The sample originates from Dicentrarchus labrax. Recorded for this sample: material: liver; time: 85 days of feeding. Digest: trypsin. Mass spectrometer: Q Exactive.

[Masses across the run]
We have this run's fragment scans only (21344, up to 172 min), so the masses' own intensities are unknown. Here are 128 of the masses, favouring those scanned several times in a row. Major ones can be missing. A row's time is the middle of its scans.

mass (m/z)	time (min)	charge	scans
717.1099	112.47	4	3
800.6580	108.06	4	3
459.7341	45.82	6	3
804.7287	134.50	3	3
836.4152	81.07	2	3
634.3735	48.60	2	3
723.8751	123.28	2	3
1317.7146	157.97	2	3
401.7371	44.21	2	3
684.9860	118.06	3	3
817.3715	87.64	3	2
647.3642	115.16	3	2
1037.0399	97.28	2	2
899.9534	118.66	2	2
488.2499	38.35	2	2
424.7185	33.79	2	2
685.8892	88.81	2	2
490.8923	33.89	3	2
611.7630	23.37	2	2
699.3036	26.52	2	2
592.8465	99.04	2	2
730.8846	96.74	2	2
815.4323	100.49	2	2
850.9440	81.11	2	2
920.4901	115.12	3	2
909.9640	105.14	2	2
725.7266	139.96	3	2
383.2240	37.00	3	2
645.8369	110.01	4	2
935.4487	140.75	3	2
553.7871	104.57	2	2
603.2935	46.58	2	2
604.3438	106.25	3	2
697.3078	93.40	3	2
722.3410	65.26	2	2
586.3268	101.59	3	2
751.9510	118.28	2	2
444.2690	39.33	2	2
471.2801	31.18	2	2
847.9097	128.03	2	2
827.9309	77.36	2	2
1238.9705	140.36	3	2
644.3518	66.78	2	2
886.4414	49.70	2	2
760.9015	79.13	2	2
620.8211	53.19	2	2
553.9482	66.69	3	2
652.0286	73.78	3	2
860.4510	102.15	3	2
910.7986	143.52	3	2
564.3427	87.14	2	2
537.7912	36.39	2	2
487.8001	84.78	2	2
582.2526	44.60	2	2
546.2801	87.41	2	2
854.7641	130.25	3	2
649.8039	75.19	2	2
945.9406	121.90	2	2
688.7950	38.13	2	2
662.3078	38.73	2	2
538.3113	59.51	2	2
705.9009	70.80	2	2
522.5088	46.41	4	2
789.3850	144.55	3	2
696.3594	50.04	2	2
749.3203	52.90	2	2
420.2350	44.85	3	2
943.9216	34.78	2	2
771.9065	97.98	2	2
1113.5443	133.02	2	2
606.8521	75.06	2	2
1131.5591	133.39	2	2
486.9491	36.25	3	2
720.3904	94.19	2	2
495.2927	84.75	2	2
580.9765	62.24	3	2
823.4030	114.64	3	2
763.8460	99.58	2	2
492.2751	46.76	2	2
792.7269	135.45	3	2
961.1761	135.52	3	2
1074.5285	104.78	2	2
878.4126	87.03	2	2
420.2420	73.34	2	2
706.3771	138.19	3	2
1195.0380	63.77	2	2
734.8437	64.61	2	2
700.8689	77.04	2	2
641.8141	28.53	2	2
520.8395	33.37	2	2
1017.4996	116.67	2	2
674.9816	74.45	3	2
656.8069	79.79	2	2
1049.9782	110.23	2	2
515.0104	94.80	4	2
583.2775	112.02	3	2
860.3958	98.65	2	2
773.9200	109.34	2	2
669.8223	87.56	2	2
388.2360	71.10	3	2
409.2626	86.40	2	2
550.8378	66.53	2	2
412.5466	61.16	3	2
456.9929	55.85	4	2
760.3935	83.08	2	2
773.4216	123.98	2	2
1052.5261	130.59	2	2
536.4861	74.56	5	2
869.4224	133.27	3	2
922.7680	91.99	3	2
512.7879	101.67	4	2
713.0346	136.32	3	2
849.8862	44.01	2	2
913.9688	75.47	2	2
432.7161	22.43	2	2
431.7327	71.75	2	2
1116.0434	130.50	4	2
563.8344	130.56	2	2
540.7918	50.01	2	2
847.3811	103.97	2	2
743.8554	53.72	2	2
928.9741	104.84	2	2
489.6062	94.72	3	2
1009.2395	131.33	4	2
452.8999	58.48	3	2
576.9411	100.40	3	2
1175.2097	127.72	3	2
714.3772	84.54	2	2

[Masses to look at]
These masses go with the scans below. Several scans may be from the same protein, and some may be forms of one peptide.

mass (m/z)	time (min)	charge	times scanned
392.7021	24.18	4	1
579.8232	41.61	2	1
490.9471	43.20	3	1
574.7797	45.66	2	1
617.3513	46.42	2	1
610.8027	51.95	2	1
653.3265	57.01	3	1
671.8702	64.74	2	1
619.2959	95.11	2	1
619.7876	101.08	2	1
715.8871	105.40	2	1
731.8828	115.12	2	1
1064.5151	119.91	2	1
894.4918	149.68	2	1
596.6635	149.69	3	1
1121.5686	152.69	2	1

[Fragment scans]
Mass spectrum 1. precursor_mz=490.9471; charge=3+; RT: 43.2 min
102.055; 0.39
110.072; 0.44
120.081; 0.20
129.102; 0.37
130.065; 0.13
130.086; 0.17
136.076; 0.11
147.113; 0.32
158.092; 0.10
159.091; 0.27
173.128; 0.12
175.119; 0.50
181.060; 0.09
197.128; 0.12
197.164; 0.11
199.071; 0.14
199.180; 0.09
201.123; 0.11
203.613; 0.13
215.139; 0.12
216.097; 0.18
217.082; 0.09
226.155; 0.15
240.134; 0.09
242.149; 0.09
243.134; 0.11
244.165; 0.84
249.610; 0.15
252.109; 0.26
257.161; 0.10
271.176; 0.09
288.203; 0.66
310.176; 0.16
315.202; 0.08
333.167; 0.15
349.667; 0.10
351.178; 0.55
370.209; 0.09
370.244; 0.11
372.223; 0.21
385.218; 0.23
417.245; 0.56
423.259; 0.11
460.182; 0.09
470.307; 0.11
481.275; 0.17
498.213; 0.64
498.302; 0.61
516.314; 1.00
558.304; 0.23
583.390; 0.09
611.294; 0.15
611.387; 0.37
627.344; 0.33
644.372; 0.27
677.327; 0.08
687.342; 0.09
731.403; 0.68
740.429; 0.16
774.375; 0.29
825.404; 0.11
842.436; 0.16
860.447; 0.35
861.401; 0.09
Likeliest peptide: KQQILESQVELR
Probability: 0.99
Source protein: Spectrin beta chain (LOC127373463, A0A8C4HQD9)
What each peak is: 102.055 (E immonium) | 120.081 (b_2-H2O 2+) | 158.092 (y_1-NH3) | 175.119 (y_1) | 199.071 (internal ES-H2O) | 215.139 (internal LE-CO) | 216.097 (internal SQ) | 217.082 (internal ES) | 240.134 (b_2-NH3) | 242.149 (internal QI) | 243.134 (internal LE) | 257.161 (b_2) | 271.176 (y_2-NH3) | 288.203 (y_2) | 370.209 (internal QQI) | 385.218 (b_3) | 417.245 (y_3) | 470.307 (a_4) | 481.275 (b_4-NH3) | 498.302 (b_4) | 516.314 (y_4) | 583.390 (a_5) | 611.387 (b_5) | 627.344 (y_5-NH3) | 644.372 (y_5) | 731.403 (y_6) | 740.429 (b_6) | 842.436 (y_7-H2O) | 860.447 (y_7)
Likely co-fragmented peptide: HNVM[Oxidation]ISSEWGAPK, charge 3, m/z 491.24; its peaks: 147.113 (y_1) | 244.165 (y_2) | 252.109 (b_2) | 315.202 (y_3) | 351.178 (b_3) | 372.223 (y_4) | 498.213 (b_4) | 558.304 (y_5) | 611.294 (b_5) | 687.342 (y_6) | 774.375 (y_7)

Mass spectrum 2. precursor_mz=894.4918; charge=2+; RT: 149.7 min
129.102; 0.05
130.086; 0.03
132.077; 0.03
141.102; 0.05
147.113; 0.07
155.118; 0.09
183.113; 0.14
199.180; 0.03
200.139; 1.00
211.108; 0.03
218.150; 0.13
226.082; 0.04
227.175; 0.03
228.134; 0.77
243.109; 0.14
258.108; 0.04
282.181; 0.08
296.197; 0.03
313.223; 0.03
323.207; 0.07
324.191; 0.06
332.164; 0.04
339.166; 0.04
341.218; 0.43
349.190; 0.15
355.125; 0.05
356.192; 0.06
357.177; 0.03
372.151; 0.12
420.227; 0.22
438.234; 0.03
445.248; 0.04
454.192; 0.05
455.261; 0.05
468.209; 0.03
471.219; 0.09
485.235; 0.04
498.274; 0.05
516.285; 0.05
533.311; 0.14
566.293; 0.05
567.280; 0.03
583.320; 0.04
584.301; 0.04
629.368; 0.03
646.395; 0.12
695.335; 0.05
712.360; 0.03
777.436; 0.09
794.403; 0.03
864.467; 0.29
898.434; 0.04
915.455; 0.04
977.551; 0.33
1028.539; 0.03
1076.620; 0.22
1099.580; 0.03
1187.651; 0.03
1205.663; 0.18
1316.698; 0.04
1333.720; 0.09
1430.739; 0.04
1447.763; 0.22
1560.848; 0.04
Likeliest peptide: NLINQEVLSMLLAMAK
Probability: 0.99
Source protein: Glucose-6-phosphate isomerase (gpia, A0A8C4GXS2)
What each peak is: 129.102 (y_1-H2O) | 130.086 (y_1-NH3) | 147.113 (y_1) | 199.180 (internal LI-CO) | 200.139 (a_2) | 211.108 (b_2-NH3) | 218.150 (y_2) | 227.175 (internal LI) | 228.134 (b_2) | 243.109 (internal NQ) | 258.108 (internal QE) | 313.223 (a_3) | 323.207 (b_3-H2O) | 324.191 (b_3-NH3) | 332.164 (y_3-NH3) | 339.166 (internal QEV-H2O) | 341.218 (b_3) | 349.190 (y_3) | 356.192 (internal INQ) | 357.177 (internal QEV) | 372.151 (internal NQE) | 420.227 (y_4) | 438.234 (b_4-NH3) | 445.248 (internal LSML) | 455.261 (b_4) | 471.219 (internal NQEV) | 485.235 (internal INQE) | 516.285 (y_5-NH3) | 533.311 (y_5) | 566.293 (b_5-NH3) | 583.320 (b_5) | 629.368 (y_6-NH3) | 646.395 (y_6) | 695.335 (b_6-NH3) | 712.360 (b_6) | 777.436 (y_7) | 794.403 (b_7-NH3) | 864.467 (y_8) | 977.551 (y_9) | 1076.620 (y_10) | 1187.651 (y_11-H2O) | 1205.663 (y_11) | 1316.698 (y_12-NH3) | 1333.720 (y_12) | 1430.739 (y_13-NH3) | 1447.763 (y_13) | 1560.848 (y_14)

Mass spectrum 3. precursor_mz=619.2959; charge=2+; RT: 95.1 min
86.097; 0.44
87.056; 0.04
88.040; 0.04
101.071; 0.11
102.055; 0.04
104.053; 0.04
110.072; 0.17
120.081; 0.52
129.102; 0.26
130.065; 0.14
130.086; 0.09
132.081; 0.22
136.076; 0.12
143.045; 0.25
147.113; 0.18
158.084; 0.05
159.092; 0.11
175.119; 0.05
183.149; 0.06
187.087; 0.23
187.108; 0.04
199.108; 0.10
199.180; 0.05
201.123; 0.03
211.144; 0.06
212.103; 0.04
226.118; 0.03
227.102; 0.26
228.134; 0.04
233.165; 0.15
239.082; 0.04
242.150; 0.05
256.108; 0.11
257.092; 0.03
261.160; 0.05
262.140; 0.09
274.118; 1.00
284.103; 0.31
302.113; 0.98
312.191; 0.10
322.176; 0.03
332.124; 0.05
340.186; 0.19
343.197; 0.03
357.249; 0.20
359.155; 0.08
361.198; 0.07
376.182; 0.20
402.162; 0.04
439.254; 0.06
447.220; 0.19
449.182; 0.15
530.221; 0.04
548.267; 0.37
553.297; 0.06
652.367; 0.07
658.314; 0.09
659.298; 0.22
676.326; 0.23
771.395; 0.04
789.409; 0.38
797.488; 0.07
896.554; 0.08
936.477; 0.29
Likeliest peptide: DWFLQTANDK
Probability: 0.99
Source protein: Glucose-6-phosphate isomerase (gpia, A0A8C4GXS2)
What each peak is: 86.097 (L/I immonium) | 87.056 (N immonium) | 88.040 (a_1) | 101.071 (Q immonium) | 120.081 (F immonium) | 129.102 (y_1-H2O) | 130.086 (y_1-NH3) | 147.113 (y_1) | 159.092 (W immonium) | 233.165 (internal FL-CO) | 242.150 (internal LQ) | 261.160 (internal FL) | 262.140 (y_2) | 274.118 (a_2) | 284.103 (b_2-H2O) | 302.113 (b_2) | 343.197 (internal LQT) | 359.155 (y_3-NH3) | 376.182 (y_3) | 402.162 (internal TAND) | 447.220 (y_4) | 449.182 (b_3) | 548.267 (y_5) | 658.314 (y_6-H2O) | 659.298 (y_6-NH3) | 676.326 (y_6) | 771.395 (y_7-H2O) | 789.409 (y_7) | 936.477 (y_8)

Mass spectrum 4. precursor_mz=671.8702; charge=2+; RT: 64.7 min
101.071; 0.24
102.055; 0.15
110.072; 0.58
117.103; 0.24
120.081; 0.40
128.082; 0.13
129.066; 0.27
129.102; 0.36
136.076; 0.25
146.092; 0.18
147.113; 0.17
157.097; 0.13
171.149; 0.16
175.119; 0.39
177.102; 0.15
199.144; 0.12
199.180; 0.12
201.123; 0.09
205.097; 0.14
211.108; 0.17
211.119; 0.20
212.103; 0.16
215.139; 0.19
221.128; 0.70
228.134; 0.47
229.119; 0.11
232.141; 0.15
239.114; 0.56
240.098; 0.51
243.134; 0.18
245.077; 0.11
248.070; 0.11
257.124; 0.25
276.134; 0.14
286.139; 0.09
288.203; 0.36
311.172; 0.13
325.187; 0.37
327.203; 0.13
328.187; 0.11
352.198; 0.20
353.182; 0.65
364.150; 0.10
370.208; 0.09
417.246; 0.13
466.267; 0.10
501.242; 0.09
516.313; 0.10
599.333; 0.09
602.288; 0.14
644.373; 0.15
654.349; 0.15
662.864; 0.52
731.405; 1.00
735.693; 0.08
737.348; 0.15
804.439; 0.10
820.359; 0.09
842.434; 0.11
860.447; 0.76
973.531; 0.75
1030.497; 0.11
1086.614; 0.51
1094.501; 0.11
Compared with scan 1, this peptide measures about 128.09 Da lighter. The peaks in common include scan 1's y_1, y_2, y_3, y_4, y_5, y_6 and y_7. Moved by the same mass: that scan's b_3 to 257.124 (b_2 here), b_4 to 370.208 (b_3 here).
Likeliest peptide: QQILESQVELR
Probability: 0.99
Source protein: Spectrin beta chain (LOC127373463, A0A8C4HQD9)
What each peak is: 101.071 (a_1) | 102.055 (E immonium) | 175.119 (y_1) | 201.123 (internal VE-CO) | 211.108 (internal VE-H2O) | 215.139 (internal LE-CO) | 228.134 (internal QV) | 229.119 (internal VE) | 239.114 (b_2-H2O) | 240.098 (b_2-NH3) | 243.134 (internal LE) | 257.124 (b_2) | 288.203 (y_2) | 352.198 (b_3-H2O) | 353.182 (b_3-NH3) | 370.208 (b_3) | 417.246 (y_3) | 466.267 (b_4-NH3) | 516.313 (y_4) | 599.333 (y_10-NH3 2+) | 644.373 (y_5) | 662.864 (prec-H2O 2+) | 731.405 (y_6) | 842.434 (y_7-H2O) | 860.447 (y_7) | 973.531 (y_8) | 1086.614 (y_9)

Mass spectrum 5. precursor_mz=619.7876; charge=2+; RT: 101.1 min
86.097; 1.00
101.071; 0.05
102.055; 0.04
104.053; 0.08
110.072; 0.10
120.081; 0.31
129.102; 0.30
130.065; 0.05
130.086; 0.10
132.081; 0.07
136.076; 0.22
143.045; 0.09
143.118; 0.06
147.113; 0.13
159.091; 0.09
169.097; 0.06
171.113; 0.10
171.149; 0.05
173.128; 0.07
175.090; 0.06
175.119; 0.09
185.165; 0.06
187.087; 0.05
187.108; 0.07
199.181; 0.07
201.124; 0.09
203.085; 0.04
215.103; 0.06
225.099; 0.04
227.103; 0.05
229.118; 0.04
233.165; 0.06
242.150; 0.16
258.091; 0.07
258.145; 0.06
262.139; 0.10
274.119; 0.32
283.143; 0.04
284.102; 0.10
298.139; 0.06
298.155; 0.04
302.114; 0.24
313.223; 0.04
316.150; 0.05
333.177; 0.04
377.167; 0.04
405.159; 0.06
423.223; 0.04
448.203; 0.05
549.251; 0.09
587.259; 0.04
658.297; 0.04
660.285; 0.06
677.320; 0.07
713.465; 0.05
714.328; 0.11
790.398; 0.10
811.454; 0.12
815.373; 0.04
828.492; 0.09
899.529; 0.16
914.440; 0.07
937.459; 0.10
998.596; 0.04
Compared with scan 3, the neutral mass is about 0.98 Da heavier. Shared peaks include that scan's b_2, y_1 and y_2. Moved by the same mass: scan 3's y_3 to 377.167, y_4 to 448.203, y_5 to 549.251, y_7 to 790.398, y_8 to 937.459.
Likeliest peptide: DWFLQTAN[Deamidated]DK
Probability: 0.99
Source protein: Glucose-6-phosphate isomerase (gpia, A0A8C4GXS2)
What each peak is: 86.097 (L/I immonium) | 101.071 (Q immonium) | 120.081 (F immonium) | 129.102 (y_1-H2O) | 130.086 (y_1-NH3) | 147.113 (y_1) | 159.091 (W immonium) | 242.150 (internal LQ) | 262.139 (y_2) | 274.119 (a_2) | 284.102 (b_2-H2O) | 302.114 (b_2) | 377.167 (y_3) | 448.203 (y_4) | 549.251 (y_5) | 660.285 (y_6-NH3) | 790.398 (y_7) | 937.459 (y_8)

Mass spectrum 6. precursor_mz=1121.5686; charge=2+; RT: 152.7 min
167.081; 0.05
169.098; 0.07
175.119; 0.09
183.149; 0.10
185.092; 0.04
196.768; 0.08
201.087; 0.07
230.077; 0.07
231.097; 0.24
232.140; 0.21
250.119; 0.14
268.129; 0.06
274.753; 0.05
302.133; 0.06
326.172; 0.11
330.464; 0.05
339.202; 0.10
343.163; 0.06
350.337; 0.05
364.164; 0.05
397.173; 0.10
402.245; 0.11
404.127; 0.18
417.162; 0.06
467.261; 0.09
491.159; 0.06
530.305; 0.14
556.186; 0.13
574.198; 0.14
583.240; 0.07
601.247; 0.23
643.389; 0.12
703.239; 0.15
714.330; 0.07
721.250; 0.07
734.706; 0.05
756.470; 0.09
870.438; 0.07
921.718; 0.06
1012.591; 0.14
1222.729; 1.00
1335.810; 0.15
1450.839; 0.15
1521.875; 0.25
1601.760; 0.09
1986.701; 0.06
Likeliest peptide: C[Pyro-carbamidomethyl]YPSTEADLPLQQLIQGLGR
Probability: 0.40
Also possible: other, probability 0.60
Source protein: Insulin-like growth factor binding protein 2b (LOC127365606, A0A8C4IEX0), if the peptide is right
What each peak is: 167.081 (internal PS-H2O) | 175.119 (y_1) | 185.092 (internal PS) | 201.087 (internal EA) | 231.097 (internal TE) | 232.140 (y_2) | 302.133 (internal TEA) | 326.172 (internal DLP) | 339.202 (internal PLQ) | 402.245 (y_4) | 404.127 (b_3) | 417.162 (internal TEAD) | 467.261 (internal PLQQ) | 491.159 (b_4) | 530.305 (y_5) | 574.198 (b_5-H2O) | 601.247 (internal PSTEAD) | 643.389 (y_6) | 703.239 (b_6-H2O) | 721.250 (b_6) | 756.470 (y_7) | 1012.591 (y_9) | 1222.729 (y_11) | 1335.810 (y_12) | 1450.839 (y_13) | 1521.875 (y_14)

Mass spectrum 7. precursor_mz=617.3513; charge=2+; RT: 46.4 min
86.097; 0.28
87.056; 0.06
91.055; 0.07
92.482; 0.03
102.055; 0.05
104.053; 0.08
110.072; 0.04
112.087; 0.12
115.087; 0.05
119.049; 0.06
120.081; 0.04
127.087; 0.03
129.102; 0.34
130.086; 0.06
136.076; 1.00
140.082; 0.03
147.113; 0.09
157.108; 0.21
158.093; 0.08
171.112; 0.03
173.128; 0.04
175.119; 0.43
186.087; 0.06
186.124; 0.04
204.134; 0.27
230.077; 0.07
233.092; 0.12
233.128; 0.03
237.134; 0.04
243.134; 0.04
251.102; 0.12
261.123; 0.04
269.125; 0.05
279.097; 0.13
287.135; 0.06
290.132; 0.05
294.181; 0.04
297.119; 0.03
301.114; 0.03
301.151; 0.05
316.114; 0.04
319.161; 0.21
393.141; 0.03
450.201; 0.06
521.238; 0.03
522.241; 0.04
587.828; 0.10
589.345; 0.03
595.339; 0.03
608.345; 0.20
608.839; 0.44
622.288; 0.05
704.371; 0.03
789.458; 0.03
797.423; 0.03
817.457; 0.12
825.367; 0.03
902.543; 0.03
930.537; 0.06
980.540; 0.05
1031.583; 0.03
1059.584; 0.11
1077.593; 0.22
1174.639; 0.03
Likeliest peptide: RPYTVSLIER
Probability: 0.99
Source protein: Ribosome maturation protein SBDS (sbds, A0A8P4GAW9)
What each peak is: 86.097 (L/I immonium) | 102.055 (E immonium) | 112.087 (R-NH3 immonium) | 136.076 (Y immonium) | 157.108 (y_1-H2O) | 158.093 (y_1-NH3) | 175.119 (y_1) | 233.128 (internal PY-CO) | 237.134 (b_2-NH3) | 243.134 (internal IE) | 261.123 (internal PY) | 287.135 (y_2-NH3) | 608.345 (prec-H2O 2+) | 608.839 (prec-NH3 2+) | 704.371 (b_6) | 789.458 (a_7) | 817.457 (b_7) | 902.543 (a_8) | 930.537 (b_8) | 980.540 (y_8) | 1031.583 (a_9) | 1059.584 (b_9) | 1077.593 (y_9)

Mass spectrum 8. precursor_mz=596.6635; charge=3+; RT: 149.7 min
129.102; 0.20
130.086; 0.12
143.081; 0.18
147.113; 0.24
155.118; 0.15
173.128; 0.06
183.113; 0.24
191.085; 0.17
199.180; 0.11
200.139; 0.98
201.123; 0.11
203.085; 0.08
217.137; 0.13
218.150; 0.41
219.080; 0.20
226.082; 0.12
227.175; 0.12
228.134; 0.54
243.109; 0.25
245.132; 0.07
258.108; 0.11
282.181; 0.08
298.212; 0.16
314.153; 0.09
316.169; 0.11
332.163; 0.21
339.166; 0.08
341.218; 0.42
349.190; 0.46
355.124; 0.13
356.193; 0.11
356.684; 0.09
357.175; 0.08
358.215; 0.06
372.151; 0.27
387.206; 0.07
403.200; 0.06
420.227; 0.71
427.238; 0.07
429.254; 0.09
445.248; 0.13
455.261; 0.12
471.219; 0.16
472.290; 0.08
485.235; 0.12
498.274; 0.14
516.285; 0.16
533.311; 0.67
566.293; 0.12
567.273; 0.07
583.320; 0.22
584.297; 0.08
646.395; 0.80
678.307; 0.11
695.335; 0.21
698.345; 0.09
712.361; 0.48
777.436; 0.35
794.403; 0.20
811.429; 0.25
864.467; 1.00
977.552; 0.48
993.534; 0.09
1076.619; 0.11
Same neutral mass as scan 2, at another charge and at about the same time. Shared peaks include that scan's y_3, y_4, y_5, y_6, y_7, y_8, y_9 and y_10.
Likeliest peptide: NLINQEVLSMLLAMAK
Probability: 0.99
Source protein: Glucose-6-phosphate isomerase (gpia, A0A8C4GXS2)
What each peak is: 129.102 (y_1-H2O) | 130.086 (y_1-NH3) | 147.113 (y_1) | 191.085 (internal SM-CO) | 199.180 (internal LI-CO) | 200.139 (a_2) | 201.123 (y_2-NH3) | 203.085 (internal AM) | 217.137 (internal ML-CO) | 218.150 (y_2) | 219.080 (internal SM) | 227.175 (internal LI) | 228.134 (b_2) | 243.109 (internal NQ) | 245.132 (internal ML) | 258.108 (internal QE) | 298.212 (internal LLA) | 316.169 (internal LAM) | 332.163 (y_3-NH3) | 339.166 (internal QEV-H2O) | 341.218 (b_3) | 349.190 (y_3) | 356.193 (internal INQ) | 357.175 (internal QEV) | 358.215 (internal MLL) | 372.151 (internal NQE) | 387.206 (internal LAMA) | 403.200 (y_4-NH3) | 420.227 (y_4) | 429.254 (internal MLLA) | 445.248 (internal LSML) | 455.261 (b_4) | 471.219 (internal NQEV) | 485.235 (internal INQE) | 516.285 (y_5-NH3) | 533.311 (y_5) | 566.293 (b_5-NH3) | 583.320 (b_5) | 646.395 (y_6) | 695.335 (b_6-NH3) | 712.361 (b_6) | 777.436 (y_7) | 794.403 (b_7-NH3) | 811.429 (b_7) | 864.467 (y_8) | 977.552 (y_9) | 993.534 (b_9-H2O) | 1076.619 (y_10)

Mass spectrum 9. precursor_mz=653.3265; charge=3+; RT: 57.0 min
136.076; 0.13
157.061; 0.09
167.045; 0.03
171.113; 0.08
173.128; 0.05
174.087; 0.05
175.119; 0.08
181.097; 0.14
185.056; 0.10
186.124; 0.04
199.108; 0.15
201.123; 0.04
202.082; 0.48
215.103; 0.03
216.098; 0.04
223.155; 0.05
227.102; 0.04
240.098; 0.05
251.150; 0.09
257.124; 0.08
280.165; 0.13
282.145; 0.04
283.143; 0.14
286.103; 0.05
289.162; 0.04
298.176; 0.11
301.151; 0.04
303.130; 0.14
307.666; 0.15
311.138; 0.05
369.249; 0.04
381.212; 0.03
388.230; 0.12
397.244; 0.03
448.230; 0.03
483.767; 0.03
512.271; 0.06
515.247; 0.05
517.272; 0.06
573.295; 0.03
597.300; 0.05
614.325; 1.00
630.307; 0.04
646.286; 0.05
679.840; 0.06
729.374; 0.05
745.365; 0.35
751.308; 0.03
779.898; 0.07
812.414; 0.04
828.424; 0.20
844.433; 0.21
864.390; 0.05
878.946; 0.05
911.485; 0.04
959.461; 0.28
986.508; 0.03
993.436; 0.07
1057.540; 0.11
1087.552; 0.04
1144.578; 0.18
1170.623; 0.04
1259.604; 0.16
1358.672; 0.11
Likeliest peptide: SNTPTVVDGKDVMPEVNR
Probability: 0.99
Source protein: Glucose-6-phosphate isomerase (gpia, A0A8C4GXS2)
What each peak is: 171.113 (internal TP-CO) | 173.128 (internal TV-CO) | 174.087 (a_2) | 175.119 (y_1) | 181.097 (internal TP-H2O) | 185.056 (b_2-NH3) | 186.124 (internal GK) | 199.108 (internal TP) | 201.123 (internal TV) | 202.082 (b_2) | 215.103 (internal VD) | 216.098 (internal NT) | 227.102 (internal PE) | 280.165 (internal PTV-H2O) | 286.103 (b_3-NH3) | 289.162 (y_2) | 298.176 (internal PTV) | 301.151 (internal DGK) | 303.130 (b_3) | 307.666 (y_5 2+) | 388.230 (y_3) | 397.244 (internal PTVV) | 512.271 (internal PTVVD) | 517.272 (y_4) | 597.300 (y_5-NH3) | 614.325 (y_5) | 630.307 (y_11 2+) | 679.840 (y_12 2+) | 729.374 (y_13 2+) | 745.365 (y_6) | 779.898 (y_14 2+) | 828.424 (y_15 2+) | 844.433 (y_7) | 878.946 (y_16 2+) | 959.461 (y_8) | 1087.552 (y_9) | 1144.578 (y_10) | 1259.604 (y_11) | 1358.672 (y_12)

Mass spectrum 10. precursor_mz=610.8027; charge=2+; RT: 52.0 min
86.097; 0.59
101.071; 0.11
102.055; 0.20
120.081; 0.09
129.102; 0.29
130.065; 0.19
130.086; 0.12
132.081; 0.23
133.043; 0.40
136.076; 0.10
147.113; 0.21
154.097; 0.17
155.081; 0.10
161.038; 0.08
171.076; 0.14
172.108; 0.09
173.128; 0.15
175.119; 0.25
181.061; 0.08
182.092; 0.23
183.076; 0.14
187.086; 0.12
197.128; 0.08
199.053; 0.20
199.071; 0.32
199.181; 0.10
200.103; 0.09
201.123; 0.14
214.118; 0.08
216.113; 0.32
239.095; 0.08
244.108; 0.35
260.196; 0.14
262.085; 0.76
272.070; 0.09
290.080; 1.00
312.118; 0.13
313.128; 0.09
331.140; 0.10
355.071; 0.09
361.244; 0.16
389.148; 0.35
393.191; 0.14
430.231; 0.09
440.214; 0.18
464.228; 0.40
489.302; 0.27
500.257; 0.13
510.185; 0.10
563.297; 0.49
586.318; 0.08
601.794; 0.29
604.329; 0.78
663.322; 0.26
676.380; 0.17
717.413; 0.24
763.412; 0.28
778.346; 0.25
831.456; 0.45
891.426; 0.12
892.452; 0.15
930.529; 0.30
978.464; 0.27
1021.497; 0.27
Likeliest peptide: QAEESIVASMR
Probability: 0.99
Source protein: ADP-ribosylation factor GTPase-activating protein 2 (arfgap2, A0A8C4EQ07)
What each peak is: 86.097 (L/I immonium) | 101.071 (a_1) | 102.055 (E immonium) | 172.108 (a_2) | 175.119 (y_1) | 182.092 (b_2-H2O) | 183.076 (b_2-NH3) | 200.103 (b_2) | 312.118 (b_3-NH3) | 393.191 (y_3) | 464.228 (y_4) | 563.297 (y_5) | 601.794 (prec-H2O 2+) | 676.380 (y_6) | 763.412 (y_7) | 892.452 (y_8) | 1021.497 (y_9)

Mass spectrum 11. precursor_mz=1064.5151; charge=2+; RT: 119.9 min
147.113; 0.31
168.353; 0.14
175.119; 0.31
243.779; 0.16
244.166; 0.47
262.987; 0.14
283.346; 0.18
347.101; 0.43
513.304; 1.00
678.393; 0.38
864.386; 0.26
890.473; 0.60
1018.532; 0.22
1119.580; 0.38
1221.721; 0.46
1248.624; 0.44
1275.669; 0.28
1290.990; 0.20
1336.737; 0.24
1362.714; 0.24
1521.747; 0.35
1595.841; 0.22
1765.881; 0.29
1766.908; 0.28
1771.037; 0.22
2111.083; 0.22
Likeliest peptide: GEC[Carbamidomethyl]WC[Carbamidomethyl]VDPLTGVQIPATPK
Probability: 0.90
Source protein: Insulin-like growth factor binding protein 2b (LOC127365606, A0A8C4IEX0)
What each peak is: 147.113 (y_1) | 244.166 (y_2) | 347.101 (b_3) | 513.304 (y_5) | 1221.721 (y_12) | 1336.737 (y_13) | 1595.841 (y_15)

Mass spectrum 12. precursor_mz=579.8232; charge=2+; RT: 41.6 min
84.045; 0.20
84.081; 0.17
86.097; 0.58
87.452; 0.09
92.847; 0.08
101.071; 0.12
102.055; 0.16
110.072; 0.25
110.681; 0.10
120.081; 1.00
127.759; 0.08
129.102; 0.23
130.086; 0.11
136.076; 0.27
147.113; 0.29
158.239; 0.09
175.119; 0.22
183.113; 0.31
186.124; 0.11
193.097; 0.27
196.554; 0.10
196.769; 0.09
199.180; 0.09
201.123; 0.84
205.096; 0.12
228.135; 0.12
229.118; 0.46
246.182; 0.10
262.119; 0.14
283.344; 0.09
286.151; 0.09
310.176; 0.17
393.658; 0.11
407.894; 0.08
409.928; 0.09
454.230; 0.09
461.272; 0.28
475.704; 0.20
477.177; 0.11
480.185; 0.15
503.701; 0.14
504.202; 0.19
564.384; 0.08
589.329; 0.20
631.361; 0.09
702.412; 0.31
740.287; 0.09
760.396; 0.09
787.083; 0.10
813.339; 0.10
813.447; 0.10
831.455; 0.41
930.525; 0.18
Likeliest peptide: EVVELQSQVK
Probability: 0.99
Source protein: a variant or close relative of Spectrin beta chain (LOC127373463, A0A8C4HQD9)
What each peak is: 84.045 (E-H2O immonium) | 84.081 (K-NH3 immonium) | 86.097 (L/I immonium) | 101.071 (Q immonium) | 102.055 (a_1) | 129.102 (y_1-H2O) | 130.086 (y_1-NH3) | 147.113 (y_1) | 201.123 (a_2) | 228.135 (internal QV) | 229.118 (b_2) | 246.182 (y_2) | 310.176 (b_3-H2O) | 461.272 (y_4) | 589.329 (y_5) | 702.412 (y_6) | 813.447 (y_7-H2O) | 831.455 (y_7) | 930.525 (y_8)

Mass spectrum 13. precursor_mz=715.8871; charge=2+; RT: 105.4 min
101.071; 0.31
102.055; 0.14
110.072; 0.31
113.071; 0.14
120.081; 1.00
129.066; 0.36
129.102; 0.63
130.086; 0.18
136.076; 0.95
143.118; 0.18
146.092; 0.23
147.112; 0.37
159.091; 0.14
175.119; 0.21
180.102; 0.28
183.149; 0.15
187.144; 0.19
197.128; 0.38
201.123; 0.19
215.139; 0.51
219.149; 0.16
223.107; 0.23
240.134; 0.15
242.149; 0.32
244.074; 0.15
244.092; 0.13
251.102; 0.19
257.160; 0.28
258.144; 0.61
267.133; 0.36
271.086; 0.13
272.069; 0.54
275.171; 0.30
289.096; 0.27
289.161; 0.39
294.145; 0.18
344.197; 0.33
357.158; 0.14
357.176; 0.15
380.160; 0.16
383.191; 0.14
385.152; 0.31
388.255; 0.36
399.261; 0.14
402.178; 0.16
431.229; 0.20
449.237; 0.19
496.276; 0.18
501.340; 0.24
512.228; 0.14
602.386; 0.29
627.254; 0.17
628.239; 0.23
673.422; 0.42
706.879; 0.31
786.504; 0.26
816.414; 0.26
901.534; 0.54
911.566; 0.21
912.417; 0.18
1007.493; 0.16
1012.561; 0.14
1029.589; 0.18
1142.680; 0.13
Likeliest peptide: QC[Carbamidomethyl]LQDLATLIQK
Probability: 0.99
Source protein: Unconventional myosin-Ib (myo1b, A0A8C4HEV1)
What each peak is: 101.071 (a_1) | 129.102 (y_1-H2O) | 130.086 (y_1-NH3) | 147.112 (y_1) | 257.160 (y_2-H2O) | 258.144 (y_2-NH3) | 271.086 (b_2-H2O) | 272.069 (b_2-NH3) | 275.171 (y_2) | 289.096 (b_2) | 357.176 (internal LQD) | 385.152 (b_3-NH3) | 388.255 (y_3) | 399.261 (internal LATL) | 402.178 (b_3) | 501.340 (y_4) | 512.228 (b_4-H2O) | 602.386 (y_5) | 627.254 (b_5-H2O) | 628.239 (b_5-NH3) | 673.422 (y_6) | 706.879 (prec-H2O 2+) | 786.504 (y_7) | 901.534 (y_8) | 912.417 (b_8-H2O) | 1012.561 (y_9-NH3) | 1029.589 (y_9) | 1142.680 (y_10)

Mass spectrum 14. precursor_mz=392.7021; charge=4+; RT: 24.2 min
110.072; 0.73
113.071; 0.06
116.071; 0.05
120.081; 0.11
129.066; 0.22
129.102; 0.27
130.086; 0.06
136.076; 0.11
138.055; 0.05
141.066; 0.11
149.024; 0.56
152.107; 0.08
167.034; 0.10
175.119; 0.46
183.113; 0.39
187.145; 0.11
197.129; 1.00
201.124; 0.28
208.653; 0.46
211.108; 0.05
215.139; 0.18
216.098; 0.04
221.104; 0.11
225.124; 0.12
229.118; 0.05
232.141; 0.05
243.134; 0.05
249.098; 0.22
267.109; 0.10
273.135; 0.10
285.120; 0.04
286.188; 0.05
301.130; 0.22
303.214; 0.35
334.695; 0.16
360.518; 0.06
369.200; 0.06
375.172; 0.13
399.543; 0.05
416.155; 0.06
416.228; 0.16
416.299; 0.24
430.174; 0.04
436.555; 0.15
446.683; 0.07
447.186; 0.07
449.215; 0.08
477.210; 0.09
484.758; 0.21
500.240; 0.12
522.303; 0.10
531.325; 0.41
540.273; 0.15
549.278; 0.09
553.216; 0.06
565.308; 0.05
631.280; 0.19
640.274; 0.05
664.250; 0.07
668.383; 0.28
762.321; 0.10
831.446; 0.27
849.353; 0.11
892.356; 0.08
Likeliest peptide: ELEVEHYHDIKR
Probability: 0.99
Source protein: a variant or close relative of Spectrin beta chain (LOC127373463, A0A8C4HQD9)
What each peak is: 110.072 (H immonium) | 136.076 (Y immonium) | 175.119 (y_1) | 201.124 (internal EV-CO) | 208.653 (y_3 2+) | 211.108 (internal EV-H2O) | 215.139 (a_2) | 225.124 (b_2-H2O) | 229.118 (internal EV) | 243.134 (b_2) | 249.098 (internal EH-H2O) | 267.109 (internal EH) | 273.135 (internal HY-CO) | 286.188 (y_2-NH3) | 301.130 (internal HY) | 303.214 (y_2) | 334.695 (y_5 2+) | 399.543 (y_9 3+) | 416.155 (internal YHD) | 416.228 (y_6 2+) | 416.299 (y_3) | 430.174 (internal EHY) | 484.758 (y_7 2+) | 531.325 (y_4) | 540.273 (y_8-H2O 2+) | 549.278 (y_8 2+) | 553.216 (internal HYHD) | 668.383 (y_5) | 831.446 (y_6)

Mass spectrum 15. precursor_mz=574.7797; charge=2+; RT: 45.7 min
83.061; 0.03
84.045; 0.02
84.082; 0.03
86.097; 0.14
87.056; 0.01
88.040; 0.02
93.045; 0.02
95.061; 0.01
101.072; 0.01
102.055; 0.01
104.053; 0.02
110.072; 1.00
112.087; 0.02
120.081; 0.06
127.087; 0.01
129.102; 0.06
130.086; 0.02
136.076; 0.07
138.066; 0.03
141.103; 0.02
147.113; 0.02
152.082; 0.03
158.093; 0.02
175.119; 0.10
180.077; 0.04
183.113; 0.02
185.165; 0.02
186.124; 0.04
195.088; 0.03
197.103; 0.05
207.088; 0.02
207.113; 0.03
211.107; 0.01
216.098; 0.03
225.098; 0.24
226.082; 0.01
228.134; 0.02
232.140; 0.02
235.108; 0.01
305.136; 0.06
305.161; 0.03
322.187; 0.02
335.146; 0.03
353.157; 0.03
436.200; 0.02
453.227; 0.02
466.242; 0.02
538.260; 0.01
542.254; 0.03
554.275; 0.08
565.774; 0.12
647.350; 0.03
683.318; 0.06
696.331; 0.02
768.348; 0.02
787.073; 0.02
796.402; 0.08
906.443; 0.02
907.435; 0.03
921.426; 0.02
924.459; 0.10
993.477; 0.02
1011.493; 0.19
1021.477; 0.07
Likeliest peptide: HSQLETMFR
Probability: 0.99
Source protein: Ribosome maturation protein SBDS (sbds, A0A8P4GAW9)
What each peak is: 84.045 (E-H2O immonium) | 86.097 (L/I immonium) | 101.072 (Q immonium) | 102.055 (E immonium) | 104.053 (M immonium) | 110.072 (H immonium) | 112.087 (R-NH3 immonium) | 120.081 (F immonium) | 158.093 (y_1-NH3) | 175.119 (y_1) | 197.103 (a_2) | 207.088 (b_2-H2O) | 216.098 (internal SQ) | 225.098 (b_2) | 305.161 (y_2-NH3) | 322.187 (y_2) | 335.146 (b_3-H2O) | 353.157 (b_3) | 436.200 (y_3-NH3) | 453.227 (y_3) | 466.242 (b_4) | 554.275 (y_4) | 565.774 (prec-H2O 2+) | 683.318 (y_5) | 696.331 (b_6) | 796.402 (y_6) | 906.443 (y_7-H2O) | 907.435 (y_7-NH3) | 924.459 (y_7) | 993.477 (y_8-H2O) | 1011.493 (y_8)

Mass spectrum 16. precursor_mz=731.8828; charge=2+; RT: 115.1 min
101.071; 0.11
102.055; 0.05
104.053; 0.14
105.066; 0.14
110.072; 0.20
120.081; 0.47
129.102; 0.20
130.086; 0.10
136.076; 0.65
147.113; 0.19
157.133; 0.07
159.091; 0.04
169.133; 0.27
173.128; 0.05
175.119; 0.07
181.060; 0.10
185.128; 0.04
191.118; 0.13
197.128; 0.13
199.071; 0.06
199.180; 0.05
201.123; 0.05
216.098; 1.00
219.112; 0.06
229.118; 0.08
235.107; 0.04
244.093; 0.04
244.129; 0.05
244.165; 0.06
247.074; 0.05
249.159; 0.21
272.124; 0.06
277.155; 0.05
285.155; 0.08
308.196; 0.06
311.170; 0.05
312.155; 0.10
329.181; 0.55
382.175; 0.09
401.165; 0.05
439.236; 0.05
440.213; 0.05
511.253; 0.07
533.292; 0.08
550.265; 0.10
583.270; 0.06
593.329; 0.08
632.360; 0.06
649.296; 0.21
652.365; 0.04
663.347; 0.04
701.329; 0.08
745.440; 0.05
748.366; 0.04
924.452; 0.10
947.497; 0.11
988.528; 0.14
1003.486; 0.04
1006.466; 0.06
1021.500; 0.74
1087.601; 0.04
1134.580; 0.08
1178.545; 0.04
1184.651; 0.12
Likeliest peptide: SQILPPLMFDSSK
Probability: 0.99
Source protein: Acyl-coenzyme A thioesterase 1 (A0A8C4FF23)
What each peak is: 101.071 (Q immonium) | 104.053 (M immonium) | 120.081 (F immonium) | 129.102 (y_1-H2O) | 130.086 (y_1-NH3) | 147.113 (y_1) | 199.071 (b_2-NH3) | 216.098 (b_2) | 308.196 (internal LPP) | 311.170 (b_3-H2O) | 312.155 (b_3-NH3) | 329.181 (b_3) | 439.236 (internal PPLM) | 511.253 (y_9 2+) | 583.270 (y_5) | 701.329 (internal PPLMFD) | 924.452 (y_8) | 1003.486 (y_9-H2O) | 1021.500 (y_9) | 1134.580 (y_10)

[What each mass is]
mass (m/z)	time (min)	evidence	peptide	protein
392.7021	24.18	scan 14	ELEVEHYHDIKR	a variant or close relative of Spectrin beta chain (A0A8C4HQD9)
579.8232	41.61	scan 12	EVVELQSQVK	a variant or close relative of Spectrin beta chain (A0A8C4HQD9)
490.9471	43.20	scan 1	KQQILESQVELR	Spectrin beta chain (A0A8C4HQD9)
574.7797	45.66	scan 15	HSQLETMFR	sbds
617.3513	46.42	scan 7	RPYTVSLIER	sbds
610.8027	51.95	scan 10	QAEESIVASMR	arfgap2
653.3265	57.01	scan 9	SNTPTVVDGKDVMPEVNR	gpia
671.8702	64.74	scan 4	QQILESQVELR	Spectrin beta chain (A0A8C4HQD9)
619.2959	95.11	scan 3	DWFLQTANDK	gpia
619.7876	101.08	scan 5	DWFLQTAN[Deamidated]DK	gpia
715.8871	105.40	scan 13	QC[Carbamidomethyl]LQDLATLIQK	myo1b
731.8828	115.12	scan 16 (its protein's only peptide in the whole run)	SQILPPLMFDSSK	Acyl-coenzyme A thioesterase 1 (A0A8C4FF23) (rests on one peptide)
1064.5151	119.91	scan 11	GEC[Carbamidomethyl]WC[Carbamidomethyl]VDPLTGVQIPATPK	Insulin-like growth factor binding protein 2b (A0A8C4IEX0)
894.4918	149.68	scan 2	NLINQEVLSMLLAMAK	gpia
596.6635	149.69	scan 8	NLINQEVLSMLLAMAK	gpia
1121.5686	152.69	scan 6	C[Pyro-carbamidomethyl]YPSTEADLPLQQLIQGLGR (only a guess)	Insulin-like growth factor binding protein 2b (A0A8C4IEX0), if the peptide is right

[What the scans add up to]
- Scans 1, 4, 12 and 14: 4 peptides of Spectrin beta chain (LOC127373463, A0A8C4HQD9) or of its close relatives.
- Scans 2, 3, 5, 8 and 9: 3 peptides of Glucose-6-phosphate isomerase (gpia, A0A8C4GXS2). These scans cover residues 57-72, 106-123 and 226-235 of its 553 residues.
- Scans 7 and 15: 2 peptides of Ribosome maturation protein SBDS (sbds, A0A8P4GAW9). These scans cover residues 101-109 and 126-135 of its 249 residues.